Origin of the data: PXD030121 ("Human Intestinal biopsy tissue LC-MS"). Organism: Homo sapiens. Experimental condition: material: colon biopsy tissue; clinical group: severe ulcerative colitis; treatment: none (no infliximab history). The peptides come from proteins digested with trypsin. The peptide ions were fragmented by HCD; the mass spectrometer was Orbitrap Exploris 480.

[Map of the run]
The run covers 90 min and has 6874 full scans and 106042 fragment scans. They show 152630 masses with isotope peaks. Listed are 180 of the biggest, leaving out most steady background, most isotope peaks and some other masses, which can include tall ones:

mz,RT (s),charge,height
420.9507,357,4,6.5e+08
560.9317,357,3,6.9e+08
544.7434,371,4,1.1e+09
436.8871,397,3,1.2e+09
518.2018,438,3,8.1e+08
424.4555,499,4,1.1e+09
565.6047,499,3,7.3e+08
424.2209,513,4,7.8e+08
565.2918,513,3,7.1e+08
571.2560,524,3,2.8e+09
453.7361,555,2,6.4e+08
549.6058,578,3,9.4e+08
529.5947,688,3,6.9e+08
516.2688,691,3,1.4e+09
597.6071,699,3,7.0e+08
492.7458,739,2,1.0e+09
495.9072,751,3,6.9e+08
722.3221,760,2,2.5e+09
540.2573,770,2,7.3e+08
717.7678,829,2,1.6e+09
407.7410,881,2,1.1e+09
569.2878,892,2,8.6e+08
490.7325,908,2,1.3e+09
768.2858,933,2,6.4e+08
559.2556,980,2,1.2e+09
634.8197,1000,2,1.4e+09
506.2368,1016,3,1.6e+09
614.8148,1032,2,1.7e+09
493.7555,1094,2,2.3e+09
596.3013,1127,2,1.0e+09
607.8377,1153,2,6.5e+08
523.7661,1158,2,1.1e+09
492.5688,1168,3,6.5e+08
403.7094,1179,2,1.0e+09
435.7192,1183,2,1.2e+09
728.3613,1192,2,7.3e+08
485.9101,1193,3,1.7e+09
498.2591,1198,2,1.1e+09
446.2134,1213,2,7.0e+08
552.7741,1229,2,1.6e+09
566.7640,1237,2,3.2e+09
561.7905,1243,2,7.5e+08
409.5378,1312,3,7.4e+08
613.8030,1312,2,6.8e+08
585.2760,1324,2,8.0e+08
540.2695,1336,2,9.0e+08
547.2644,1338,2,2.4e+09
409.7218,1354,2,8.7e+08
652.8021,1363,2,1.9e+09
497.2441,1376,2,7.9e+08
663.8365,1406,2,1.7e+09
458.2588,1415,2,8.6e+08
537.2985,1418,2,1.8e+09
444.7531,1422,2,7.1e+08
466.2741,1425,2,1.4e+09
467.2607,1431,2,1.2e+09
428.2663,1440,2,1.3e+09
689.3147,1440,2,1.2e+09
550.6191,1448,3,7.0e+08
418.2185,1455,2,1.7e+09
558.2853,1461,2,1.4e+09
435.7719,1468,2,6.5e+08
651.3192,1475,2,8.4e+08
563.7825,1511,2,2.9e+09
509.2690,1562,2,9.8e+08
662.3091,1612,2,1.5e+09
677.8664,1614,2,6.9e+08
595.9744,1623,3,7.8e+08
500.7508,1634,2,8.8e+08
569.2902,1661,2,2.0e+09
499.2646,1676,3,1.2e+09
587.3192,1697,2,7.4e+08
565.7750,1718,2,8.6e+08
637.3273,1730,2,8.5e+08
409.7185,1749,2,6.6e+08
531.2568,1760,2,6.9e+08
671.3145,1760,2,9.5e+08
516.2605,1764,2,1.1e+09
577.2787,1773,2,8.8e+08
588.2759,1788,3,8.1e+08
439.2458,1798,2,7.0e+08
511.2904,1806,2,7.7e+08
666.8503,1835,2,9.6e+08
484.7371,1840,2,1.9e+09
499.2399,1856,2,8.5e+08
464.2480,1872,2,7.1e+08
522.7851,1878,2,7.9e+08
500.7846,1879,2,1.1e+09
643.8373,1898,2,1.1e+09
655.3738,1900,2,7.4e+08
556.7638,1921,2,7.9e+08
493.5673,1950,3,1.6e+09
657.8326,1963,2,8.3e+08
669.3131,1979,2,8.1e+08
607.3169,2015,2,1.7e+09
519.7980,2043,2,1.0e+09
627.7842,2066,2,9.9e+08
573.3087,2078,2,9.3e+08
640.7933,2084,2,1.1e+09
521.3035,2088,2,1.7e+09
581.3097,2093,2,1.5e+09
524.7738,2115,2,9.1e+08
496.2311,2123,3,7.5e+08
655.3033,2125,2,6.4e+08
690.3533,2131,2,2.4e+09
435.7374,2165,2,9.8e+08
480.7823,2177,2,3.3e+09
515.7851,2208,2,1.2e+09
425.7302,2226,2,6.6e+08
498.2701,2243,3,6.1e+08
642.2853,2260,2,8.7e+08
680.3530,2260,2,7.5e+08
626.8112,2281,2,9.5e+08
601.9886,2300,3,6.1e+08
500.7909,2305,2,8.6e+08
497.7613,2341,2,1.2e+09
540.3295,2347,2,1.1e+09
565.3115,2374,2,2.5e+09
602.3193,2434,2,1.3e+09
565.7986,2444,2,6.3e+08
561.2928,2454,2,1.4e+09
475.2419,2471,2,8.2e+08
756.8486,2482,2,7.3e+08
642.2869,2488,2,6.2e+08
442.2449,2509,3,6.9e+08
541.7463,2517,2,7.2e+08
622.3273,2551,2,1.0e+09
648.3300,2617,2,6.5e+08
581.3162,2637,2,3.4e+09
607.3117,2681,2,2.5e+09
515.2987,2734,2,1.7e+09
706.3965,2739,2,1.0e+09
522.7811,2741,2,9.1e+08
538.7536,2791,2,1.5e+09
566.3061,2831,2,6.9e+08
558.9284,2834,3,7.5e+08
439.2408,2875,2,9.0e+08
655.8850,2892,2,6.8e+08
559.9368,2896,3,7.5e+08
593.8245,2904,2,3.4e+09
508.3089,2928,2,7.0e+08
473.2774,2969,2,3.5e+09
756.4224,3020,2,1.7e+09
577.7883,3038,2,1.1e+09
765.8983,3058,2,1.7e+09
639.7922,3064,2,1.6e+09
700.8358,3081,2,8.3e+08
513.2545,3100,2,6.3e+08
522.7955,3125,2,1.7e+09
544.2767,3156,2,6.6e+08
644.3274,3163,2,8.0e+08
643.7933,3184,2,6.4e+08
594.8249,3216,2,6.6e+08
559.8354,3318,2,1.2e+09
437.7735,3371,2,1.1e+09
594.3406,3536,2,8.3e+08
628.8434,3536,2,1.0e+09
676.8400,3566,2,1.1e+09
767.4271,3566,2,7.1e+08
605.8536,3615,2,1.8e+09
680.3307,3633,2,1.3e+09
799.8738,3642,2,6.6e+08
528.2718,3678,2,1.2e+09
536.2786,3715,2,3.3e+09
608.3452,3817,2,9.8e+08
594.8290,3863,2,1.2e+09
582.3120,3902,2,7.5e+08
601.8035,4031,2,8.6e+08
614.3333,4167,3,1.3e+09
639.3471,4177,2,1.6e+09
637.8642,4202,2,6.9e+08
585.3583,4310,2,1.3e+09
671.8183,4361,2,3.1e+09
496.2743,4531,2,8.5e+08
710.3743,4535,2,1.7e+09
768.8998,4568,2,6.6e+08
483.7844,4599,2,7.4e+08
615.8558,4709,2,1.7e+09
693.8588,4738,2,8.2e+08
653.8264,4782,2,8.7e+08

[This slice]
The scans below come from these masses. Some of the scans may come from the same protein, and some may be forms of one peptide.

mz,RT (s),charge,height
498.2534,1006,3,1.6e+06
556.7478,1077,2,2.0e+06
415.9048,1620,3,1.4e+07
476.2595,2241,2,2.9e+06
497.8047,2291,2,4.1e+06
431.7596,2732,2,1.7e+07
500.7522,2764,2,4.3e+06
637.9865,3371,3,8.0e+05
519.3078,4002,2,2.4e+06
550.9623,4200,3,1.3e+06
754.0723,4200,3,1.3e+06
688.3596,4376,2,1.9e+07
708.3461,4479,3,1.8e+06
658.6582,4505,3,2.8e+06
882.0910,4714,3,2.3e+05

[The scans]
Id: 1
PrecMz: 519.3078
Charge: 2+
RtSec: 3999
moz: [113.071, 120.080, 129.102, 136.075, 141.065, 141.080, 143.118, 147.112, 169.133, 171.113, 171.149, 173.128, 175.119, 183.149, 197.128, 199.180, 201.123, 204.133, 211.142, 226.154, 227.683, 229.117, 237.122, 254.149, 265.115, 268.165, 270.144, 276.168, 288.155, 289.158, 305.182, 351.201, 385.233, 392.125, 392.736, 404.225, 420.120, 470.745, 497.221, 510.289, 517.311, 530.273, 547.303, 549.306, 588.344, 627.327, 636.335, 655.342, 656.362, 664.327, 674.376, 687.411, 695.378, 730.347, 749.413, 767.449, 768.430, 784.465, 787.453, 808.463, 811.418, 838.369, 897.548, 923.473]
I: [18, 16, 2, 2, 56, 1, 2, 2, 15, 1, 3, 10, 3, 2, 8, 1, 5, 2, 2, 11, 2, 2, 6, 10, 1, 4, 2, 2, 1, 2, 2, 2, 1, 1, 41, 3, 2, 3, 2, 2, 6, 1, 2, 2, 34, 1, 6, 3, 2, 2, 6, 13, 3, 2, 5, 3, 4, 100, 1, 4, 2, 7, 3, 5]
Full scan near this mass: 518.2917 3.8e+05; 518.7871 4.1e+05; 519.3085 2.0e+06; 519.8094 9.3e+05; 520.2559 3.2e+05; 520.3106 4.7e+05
Fragment matches:
175.12 → y1
276.17 → y2
404.23 → y3
517.31 → y4
588.34 → y5
687.41 → y6
784.47 → y7
392.74 → y7 2+
897.55 → y8
141.07 → b1
254.15 → b2
351.20 → b3
113.07 → a1
226.15 → a2
143.12 → internal-VA-CO
169.13 → internal-PV-CO
171.11 → internal-VA
183.15 → internal-LP-CO
197.13 → internal-PV
211.14 → internal-LP
268.17 → internal-PVA
Possible peptides:
1) (+43.01)-PLPVALQTR [strong, 85%]

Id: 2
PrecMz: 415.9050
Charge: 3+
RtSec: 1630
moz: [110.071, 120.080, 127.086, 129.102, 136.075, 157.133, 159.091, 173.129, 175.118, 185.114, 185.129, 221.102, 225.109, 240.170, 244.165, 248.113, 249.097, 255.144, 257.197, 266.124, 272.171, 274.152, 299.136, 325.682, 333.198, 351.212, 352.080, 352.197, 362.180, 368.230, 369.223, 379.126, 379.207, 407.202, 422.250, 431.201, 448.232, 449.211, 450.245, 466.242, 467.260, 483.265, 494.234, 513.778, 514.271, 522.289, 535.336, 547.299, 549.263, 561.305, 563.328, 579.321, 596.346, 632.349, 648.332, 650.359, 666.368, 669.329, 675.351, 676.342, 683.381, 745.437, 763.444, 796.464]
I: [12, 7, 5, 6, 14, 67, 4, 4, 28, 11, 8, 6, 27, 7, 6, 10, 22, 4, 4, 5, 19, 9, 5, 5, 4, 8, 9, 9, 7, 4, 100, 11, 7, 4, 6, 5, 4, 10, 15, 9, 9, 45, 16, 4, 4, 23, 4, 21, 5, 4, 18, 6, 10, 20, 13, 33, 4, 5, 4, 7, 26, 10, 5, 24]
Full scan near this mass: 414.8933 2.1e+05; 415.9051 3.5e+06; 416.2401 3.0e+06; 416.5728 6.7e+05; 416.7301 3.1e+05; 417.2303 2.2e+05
Fragment matches:
175.12 → y1
272.17 → y2
369.22 → y3
185.11 → y3 2+
483.27 → y4
596.35 → y5
683.38 → y6
796.46 → y7
467.26 → y8 2+
185.13 → b2
450.25 → b4
563.33 → b5
650.36 → b6
325.68 → b6 2+
763.44 → b7
255.14 → y2-NH3
351.21 → y3-H2O
352.20 → y3-NH3
466.24 → y4-NH3
579.32 → y5-NH3
522.29 → y9-H2O 2+
632.35 → b6-H2O
745.44 → b7-H2O
157.13 → a2
422.25 → a4
535.34 → a5
266.12 → internal-QH
379.21 → internal-IQH
110.07 → imm. H
Possible peptides:
1) AIQHISLNPPR [very strong, 99%]

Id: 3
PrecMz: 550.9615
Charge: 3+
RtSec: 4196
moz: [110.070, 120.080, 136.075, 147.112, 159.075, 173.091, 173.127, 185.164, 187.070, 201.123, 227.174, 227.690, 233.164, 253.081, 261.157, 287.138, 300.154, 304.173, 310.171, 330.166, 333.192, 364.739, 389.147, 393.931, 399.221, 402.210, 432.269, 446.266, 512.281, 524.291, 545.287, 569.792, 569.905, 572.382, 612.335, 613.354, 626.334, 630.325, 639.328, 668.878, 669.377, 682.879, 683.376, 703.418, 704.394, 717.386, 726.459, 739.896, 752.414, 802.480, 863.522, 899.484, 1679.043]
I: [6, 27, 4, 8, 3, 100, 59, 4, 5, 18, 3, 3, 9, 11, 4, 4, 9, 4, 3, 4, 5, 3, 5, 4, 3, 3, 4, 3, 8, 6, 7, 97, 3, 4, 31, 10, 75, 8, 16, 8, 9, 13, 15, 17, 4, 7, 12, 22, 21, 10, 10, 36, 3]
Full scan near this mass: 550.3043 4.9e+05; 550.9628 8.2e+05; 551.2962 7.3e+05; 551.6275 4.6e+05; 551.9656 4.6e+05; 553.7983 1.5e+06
Fragment matches:
173.09 → y2
287.14 → y3
752.41 → y13 2+
304.17 → b2
726.46 → b6
863.52 → b7
432.27 → b7 2+
512.28 → b8 2+
569.79 → b9 2+
626.33 → b10 2+
682.88 → b11 2+
739.90 → b12 2+
545.29 → parent-NH3 3+
227.17 → internal-LL
389.15 → internal-C(+57.02)DL
110.07 → imm. H
120.08 → imm. F
683.38 → b11 2+ isotope
Possible peptides:
1) FRVPLLHC(+57.02)DLINPG [very strong, 99%]

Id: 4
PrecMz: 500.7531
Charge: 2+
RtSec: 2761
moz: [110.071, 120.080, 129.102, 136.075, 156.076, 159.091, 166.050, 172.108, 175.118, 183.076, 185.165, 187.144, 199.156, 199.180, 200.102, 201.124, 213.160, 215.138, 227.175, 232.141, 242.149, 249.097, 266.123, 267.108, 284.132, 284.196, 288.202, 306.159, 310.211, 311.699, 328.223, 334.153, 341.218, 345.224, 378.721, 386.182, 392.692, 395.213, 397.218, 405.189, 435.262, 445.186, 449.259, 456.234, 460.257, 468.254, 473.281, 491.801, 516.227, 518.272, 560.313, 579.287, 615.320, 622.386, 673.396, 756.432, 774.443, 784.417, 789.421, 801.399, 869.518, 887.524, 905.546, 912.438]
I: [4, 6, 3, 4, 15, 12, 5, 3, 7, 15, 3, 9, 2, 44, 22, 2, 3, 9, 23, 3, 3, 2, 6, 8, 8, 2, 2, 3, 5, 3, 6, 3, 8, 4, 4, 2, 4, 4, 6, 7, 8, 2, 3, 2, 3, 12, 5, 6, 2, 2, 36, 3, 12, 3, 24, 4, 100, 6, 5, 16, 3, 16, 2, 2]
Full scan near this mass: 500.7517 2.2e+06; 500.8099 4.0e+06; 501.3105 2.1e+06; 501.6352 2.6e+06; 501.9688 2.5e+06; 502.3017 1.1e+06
Fragment matches:
156.08 → y1
284.13 → y2
397.22 → y3
468.25 → y4
615.32 → y5
801.40 → y6
200.10 → b2
386.18 → b3
266.12 → y2-H2O
267.11 → y2-NH3
392.69 → y6-NH3 2+
912.44 → y7-NH3
183.08 → b2-NH3
516.23 → b4-NH3
172.11 → a2
405.19 → internal-WFA
460.26 → internal-FAIQ
518.27 → internal-WFAI
110.07 → imm. H
120.08 → imm. F
159.09 → imm. W
Possible peptides:
1) AQWFAIQH [very strong, 99%]

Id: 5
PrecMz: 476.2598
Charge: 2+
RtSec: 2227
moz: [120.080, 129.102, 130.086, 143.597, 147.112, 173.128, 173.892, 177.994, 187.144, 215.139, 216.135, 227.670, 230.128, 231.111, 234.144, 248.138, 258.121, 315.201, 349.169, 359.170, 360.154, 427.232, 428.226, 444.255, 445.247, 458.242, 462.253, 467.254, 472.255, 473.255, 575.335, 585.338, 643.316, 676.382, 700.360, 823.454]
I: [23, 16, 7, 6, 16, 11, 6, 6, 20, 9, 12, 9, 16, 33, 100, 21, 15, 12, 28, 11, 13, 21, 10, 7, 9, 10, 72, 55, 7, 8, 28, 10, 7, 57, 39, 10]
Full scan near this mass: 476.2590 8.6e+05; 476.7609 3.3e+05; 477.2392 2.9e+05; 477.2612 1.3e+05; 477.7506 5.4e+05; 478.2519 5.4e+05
Fragment matches:
147.11 → y1
234.14 → y2
349.17 → y3
462.25 → y4
575.34 → y5
676.38 → y6
823.45 → y7
129.10 → y1-H2O
130.09 → y1-NH3
216.14 → y2-H2O
258.12 → b2-H2O
359.17 → b3-H2O
360.15 → b3-NH3
472.26 → b4-H2O
585.34 → b5-H2O
700.36 → b6-H2O
248.14 → a2
467.25 → parent-H2O 2+
187.14 → internal-TI-CO
215.14 → internal-TI
120.08 → imm. F
Possible peptides:
1) QFTILDSK [very strong, 99%]

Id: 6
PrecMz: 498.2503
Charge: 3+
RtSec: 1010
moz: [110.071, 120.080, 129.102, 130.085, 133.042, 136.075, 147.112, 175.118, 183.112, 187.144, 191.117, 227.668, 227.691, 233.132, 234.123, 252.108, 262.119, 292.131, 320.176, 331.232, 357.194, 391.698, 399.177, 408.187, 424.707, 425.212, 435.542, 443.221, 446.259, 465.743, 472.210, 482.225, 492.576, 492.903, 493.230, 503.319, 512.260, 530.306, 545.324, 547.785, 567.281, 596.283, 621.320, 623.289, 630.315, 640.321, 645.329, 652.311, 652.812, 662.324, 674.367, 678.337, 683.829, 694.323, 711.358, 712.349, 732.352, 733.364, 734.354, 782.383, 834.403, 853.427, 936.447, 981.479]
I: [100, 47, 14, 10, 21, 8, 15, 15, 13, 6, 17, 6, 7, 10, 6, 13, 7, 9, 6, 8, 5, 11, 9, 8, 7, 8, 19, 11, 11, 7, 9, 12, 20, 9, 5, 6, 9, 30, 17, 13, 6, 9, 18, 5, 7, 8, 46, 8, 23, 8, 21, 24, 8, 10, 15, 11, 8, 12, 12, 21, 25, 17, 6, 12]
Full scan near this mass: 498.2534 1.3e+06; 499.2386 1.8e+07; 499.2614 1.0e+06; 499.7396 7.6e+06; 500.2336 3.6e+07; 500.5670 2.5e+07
Fragment matches:
175.12 → y1
530.31 → y5
645.33 → y6
782.38 → y7
391.70 → y7 2+
853.43 → y8
981.48 → y9
547.79 → y10 2+
621.32 → y11 2+
678.34 → y12 2+
252.11 → b2
399.18 → b3
512.26 → b4
640.32 → b5
711.36 → b6
424.71 → b7 2+
482.23 → b8 2+
623.29 → b5-NH3
694.32 → b6-NH3
492.58 → parent-NH3 3+
234.12 → internal-NF-CO
262.12 → internal-NF
110.07 → imm. H
120.08 → imm. F
Possible peptides:
1) HNFLQAHN(+0.98)GQGLR [very strong, 99%]

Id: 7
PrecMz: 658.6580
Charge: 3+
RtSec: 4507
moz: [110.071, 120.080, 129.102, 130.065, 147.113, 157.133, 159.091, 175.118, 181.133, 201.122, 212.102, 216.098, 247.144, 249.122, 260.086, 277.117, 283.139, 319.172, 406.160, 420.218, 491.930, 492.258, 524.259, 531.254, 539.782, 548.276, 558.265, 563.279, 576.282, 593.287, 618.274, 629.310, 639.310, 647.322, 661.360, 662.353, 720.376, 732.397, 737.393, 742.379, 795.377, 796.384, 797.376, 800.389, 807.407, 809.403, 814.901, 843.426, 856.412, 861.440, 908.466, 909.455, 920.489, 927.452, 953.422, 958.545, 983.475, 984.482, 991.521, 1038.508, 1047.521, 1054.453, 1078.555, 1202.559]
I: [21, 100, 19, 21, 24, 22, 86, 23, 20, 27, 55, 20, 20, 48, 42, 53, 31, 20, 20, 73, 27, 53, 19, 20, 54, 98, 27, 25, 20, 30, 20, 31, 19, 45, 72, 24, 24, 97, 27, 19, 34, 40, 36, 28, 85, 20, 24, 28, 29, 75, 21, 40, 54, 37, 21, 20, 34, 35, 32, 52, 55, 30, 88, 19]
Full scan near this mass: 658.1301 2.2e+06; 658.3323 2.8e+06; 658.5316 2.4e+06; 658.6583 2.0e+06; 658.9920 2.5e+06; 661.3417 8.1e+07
Fragment matches: no assignments
Possible peptides: no confident match

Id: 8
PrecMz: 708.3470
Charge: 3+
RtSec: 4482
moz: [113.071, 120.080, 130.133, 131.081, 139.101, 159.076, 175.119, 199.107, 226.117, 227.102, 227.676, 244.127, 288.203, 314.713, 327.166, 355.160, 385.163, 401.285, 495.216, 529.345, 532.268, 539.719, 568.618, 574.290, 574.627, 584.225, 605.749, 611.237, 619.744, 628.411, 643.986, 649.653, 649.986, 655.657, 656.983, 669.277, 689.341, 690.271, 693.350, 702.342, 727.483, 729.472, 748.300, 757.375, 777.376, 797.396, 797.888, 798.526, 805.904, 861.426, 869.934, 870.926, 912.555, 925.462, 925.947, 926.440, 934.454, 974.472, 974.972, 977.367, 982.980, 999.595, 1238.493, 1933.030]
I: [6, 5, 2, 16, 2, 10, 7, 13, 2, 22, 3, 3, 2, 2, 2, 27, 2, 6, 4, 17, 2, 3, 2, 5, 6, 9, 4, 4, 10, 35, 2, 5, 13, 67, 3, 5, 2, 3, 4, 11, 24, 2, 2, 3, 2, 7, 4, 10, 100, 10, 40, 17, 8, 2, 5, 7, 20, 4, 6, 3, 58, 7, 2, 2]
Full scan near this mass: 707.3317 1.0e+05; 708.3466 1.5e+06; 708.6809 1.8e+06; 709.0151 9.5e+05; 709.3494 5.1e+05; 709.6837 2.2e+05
Fragment matches: no assignments
Possible peptides: unassigned

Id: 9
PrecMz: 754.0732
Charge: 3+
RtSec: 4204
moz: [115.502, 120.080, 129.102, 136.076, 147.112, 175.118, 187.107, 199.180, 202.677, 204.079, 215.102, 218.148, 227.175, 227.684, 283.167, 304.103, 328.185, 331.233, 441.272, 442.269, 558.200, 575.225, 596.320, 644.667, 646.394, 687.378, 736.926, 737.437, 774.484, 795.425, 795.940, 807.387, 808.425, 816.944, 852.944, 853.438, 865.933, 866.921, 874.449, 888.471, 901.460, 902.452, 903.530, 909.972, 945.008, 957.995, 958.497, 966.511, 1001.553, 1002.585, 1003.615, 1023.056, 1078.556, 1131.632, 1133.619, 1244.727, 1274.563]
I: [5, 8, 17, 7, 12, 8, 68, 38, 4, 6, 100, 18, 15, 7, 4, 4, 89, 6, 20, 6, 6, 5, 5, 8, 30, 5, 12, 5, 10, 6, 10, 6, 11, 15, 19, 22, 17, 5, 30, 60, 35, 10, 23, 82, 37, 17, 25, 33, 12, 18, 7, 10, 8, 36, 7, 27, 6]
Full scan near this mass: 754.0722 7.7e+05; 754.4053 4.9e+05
Fragment matches: no assignments
Possible peptides: unassigned

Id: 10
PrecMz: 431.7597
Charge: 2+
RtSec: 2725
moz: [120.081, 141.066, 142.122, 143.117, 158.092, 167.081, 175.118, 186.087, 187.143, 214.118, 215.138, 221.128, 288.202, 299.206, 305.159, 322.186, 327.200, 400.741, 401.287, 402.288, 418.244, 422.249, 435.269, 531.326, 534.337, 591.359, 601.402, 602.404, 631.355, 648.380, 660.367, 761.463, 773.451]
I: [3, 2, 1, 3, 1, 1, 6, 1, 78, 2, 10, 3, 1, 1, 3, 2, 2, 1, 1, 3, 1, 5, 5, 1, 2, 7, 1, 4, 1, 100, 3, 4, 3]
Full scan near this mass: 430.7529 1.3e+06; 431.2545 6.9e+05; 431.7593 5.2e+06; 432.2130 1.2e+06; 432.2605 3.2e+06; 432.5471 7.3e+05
Fragment matches:
175.12 → y1
322.19 → y2
435.27 → y3
534.34 → y4
591.36 → y5
648.38 → y6
761.46 → y7
215.14 → b2
158.09 → y1-NH3
305.16 → y2-NH3
418.24 → y3-NH3
631.36 → y6-NH3
187.14 → a2
214.12 → internal-GGV
327.20 → internal-LGGV
120.08 → imm. F
Possible peptides:
1) TLGGVIFR [very strong, 99%]

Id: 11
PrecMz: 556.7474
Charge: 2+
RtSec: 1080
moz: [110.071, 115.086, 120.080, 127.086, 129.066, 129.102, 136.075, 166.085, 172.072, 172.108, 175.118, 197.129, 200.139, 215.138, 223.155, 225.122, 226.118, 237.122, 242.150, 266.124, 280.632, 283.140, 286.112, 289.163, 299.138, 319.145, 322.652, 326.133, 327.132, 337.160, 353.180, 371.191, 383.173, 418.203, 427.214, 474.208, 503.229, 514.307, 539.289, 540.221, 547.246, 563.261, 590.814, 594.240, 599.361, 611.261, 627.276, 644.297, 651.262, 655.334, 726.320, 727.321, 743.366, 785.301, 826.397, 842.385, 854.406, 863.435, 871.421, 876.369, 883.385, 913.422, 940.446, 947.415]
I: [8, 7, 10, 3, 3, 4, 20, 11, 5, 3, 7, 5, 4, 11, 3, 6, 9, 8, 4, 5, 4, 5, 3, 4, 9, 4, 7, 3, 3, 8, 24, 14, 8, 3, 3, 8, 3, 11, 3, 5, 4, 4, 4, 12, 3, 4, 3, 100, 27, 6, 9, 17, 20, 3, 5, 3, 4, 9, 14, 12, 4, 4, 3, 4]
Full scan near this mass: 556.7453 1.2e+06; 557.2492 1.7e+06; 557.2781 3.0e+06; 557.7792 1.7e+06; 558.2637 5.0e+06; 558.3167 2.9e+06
Fragment matches:
166.09 → y1
237.12 → y2
266.12 → b2
337.16 → b3
594.24 → b5
651.26 → b6
326.13 → b6 2+
876.37 → b8
947.42 → b9
474.21 → b9 2+
319.15 → b3-H2O
283.14 → internal-GPQ
540.22 → internal-PC(+57.02)GPQ
611.26 → internal-PC(+57.02)GPQA
110.07 → imm. H
120.08 → imm. F
Possible peptides:
1) HQAPC(+57.02)GPQAF [very strong, 99%]

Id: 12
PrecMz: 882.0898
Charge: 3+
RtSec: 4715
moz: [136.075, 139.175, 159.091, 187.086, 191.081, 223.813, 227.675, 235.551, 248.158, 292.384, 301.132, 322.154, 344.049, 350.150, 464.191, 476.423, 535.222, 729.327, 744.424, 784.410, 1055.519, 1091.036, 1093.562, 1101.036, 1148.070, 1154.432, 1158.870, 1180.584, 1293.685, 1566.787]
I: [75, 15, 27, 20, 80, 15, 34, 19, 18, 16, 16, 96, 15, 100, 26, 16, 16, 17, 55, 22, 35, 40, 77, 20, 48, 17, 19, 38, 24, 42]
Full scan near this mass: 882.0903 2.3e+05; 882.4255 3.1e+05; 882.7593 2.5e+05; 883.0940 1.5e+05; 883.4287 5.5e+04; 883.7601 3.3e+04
Fragment matches:
248.16 → y2
744.42 → y7
1093.56 → y10
1180.58 → y11
1293.69 → y12
1566.79 → y14
1055.52 → y19 2+
1091.04 → y20 2+
1148.07 → y21 2+
350.15 → b2
464.19 → b3
535.22 → b4
322.15 → a2
136.08 → imm. Y
159.09 → imm. W
Possible peptides:
1) YWNADTDLVSWLSPHDPNSVVTK [strong, 90%]

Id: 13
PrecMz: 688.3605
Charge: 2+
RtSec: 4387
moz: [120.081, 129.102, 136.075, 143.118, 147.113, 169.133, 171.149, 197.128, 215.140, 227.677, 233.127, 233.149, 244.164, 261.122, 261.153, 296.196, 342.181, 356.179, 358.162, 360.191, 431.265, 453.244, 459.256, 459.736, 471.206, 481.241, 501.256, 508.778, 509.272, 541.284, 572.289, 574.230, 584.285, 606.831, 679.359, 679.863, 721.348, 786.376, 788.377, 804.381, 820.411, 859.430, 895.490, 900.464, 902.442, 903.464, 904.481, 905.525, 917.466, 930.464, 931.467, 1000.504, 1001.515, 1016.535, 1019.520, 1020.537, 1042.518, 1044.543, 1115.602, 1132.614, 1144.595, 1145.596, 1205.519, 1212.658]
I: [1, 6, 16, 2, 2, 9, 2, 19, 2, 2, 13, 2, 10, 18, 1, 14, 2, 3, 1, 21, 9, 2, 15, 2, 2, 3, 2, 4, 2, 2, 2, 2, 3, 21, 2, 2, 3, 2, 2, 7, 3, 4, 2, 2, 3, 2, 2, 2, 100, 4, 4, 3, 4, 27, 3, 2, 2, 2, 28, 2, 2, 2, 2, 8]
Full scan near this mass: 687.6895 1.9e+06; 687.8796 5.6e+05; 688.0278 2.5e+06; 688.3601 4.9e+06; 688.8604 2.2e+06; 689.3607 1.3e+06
Fragment matches:
233.15 → y2
471.21 → y4
584.29 → y5
721.35 → y6
820.41 → y7
917.47 → y8
1016.54 → y9
508.78 → y9 2+
1115.60 → y10
1212.66 → y11
606.83 → y11 2+
261.12 → b2
360.19 → b3
459.26 → b4
905.53 → b8
1042.52 → b9
572.29 → b10 2+
215.14 → y2-H2O
342.18 → b3-H2O
233.13 → a2
431.27 → a4
679.36 → parent-H2O 2+
679.86 → parent-NH3 2+
169.13 → internal-PV-CO
197.13 → internal-PV
296.20 → internal-PVV
136.08 → imm. Y
Possible peptides:
1) YPVVPVHLDTTI, carrying a sodium ion in place of a proton (+21.982 Da) at an undetermined site [strong, 90%]

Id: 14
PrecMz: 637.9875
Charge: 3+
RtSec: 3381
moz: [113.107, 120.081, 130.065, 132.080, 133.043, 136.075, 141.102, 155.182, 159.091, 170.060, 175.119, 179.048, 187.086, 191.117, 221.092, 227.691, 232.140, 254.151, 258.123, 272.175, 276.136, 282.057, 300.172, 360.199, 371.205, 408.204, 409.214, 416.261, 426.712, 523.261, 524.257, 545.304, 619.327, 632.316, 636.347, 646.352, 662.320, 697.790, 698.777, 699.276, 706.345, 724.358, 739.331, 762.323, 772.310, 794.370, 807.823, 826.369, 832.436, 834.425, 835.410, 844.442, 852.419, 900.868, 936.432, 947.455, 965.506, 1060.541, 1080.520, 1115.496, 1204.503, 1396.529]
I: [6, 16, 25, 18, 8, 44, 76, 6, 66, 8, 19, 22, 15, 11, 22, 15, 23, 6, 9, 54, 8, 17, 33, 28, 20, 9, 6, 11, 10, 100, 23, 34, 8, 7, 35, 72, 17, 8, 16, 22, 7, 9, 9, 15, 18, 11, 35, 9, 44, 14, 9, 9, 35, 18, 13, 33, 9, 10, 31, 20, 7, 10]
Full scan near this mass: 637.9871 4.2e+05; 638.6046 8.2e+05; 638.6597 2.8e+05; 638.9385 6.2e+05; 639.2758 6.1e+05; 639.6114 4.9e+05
Fragment matches:
175.12 → y1
416.26 → y3
545.30 → y4
646.35 → y5
832.44 → y6
947.46 → y7
1060.54 → y8
724.36 → b7
852.42 → b8
426.71 → b8 2+
965.51 → b9
1080.52 → b10
408.20 → y6-NH3 2+
706.35 → b7-H2O
632.32 → parent-NH3 3+
159.09 → imm. W
Possible peptides:
1) LGEHSLSQLDWTEQIR [very strong, 99%]

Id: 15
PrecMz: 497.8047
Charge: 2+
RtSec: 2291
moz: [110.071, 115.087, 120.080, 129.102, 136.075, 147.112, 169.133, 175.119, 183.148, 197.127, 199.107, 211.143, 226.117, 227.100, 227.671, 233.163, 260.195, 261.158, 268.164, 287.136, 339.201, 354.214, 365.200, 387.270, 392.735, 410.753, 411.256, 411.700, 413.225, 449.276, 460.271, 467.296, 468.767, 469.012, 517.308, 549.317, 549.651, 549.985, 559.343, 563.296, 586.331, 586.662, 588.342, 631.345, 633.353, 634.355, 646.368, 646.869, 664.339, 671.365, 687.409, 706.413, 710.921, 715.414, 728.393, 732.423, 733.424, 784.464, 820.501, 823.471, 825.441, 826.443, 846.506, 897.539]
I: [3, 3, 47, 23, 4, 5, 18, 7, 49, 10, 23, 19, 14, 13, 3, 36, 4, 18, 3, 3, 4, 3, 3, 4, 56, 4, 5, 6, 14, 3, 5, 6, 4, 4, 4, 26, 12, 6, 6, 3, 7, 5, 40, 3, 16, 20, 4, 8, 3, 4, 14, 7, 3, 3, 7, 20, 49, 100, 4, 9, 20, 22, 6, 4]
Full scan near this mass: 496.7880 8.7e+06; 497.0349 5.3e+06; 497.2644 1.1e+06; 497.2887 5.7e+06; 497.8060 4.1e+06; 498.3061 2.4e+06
Against scan 1, the neutral mass is about 43.01 Da lighter. The peaks in common include scan 1's y1, y4, y5, y6, y7, y7 2+ and y8. Moved by the same mass: that scan's b2 to 211.14.
Fragment matches:
175.12 → y1
517.31 → y4
588.34 → y5
687.41 → y6
784.46 → y7
392.74 → y7 2+
897.54 → y8
449.28 → y8 2+
211.14 → b2
820.50 → b8
183.15 → a2
268.16 → internal-PVA
Possible peptides:
1) PLPVALQTR [very strong, 99%]

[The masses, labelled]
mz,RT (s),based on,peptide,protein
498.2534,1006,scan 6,HNFLQAHN(+0.98)GQGLR,PTPN23
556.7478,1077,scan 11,HQAPC(+57.02)GPQAF,GGT5
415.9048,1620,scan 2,AIQHISLNPPR,RNASE3
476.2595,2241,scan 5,QFTILDSK,SMPDL3A
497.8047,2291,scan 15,PLPVALQTR,PQBP1
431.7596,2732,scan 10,TLGGVIFR,LYPD8
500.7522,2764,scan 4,AQWFAIQH,RNASE3
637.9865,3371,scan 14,LGEHSLSQLDWTEQIR,KLK12
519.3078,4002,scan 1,(+43.01)-PLPVALQTR,PQBP1
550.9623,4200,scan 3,FRVPLLHC(+57.02)DLINPG,RNASE3
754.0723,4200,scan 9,no label,-
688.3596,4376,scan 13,"YPVVPVHLDTTI, carrying a sodium ion in place of a proton (+21.982 Da) at an undetermined site",RNASE3
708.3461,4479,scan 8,no label,-
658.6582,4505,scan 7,no label,-
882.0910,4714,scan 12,YWNADTDLVSWLSPHDPNSVVTK,PQBP1

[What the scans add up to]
- Scans 1, 12 and 15: 2 peptides of Polyglutamine-binding protein 1 (PQBP1, O60828). These scans cover residues 2-10 and 65-87 of its 265 residues.
- Scans 2, 3, 4 and 13: 4 peptides of Eosinophil cationic protein (RNASE3, P12724). These scans cover residues 35-49, 103-116 and 149-160 of its 160 residues.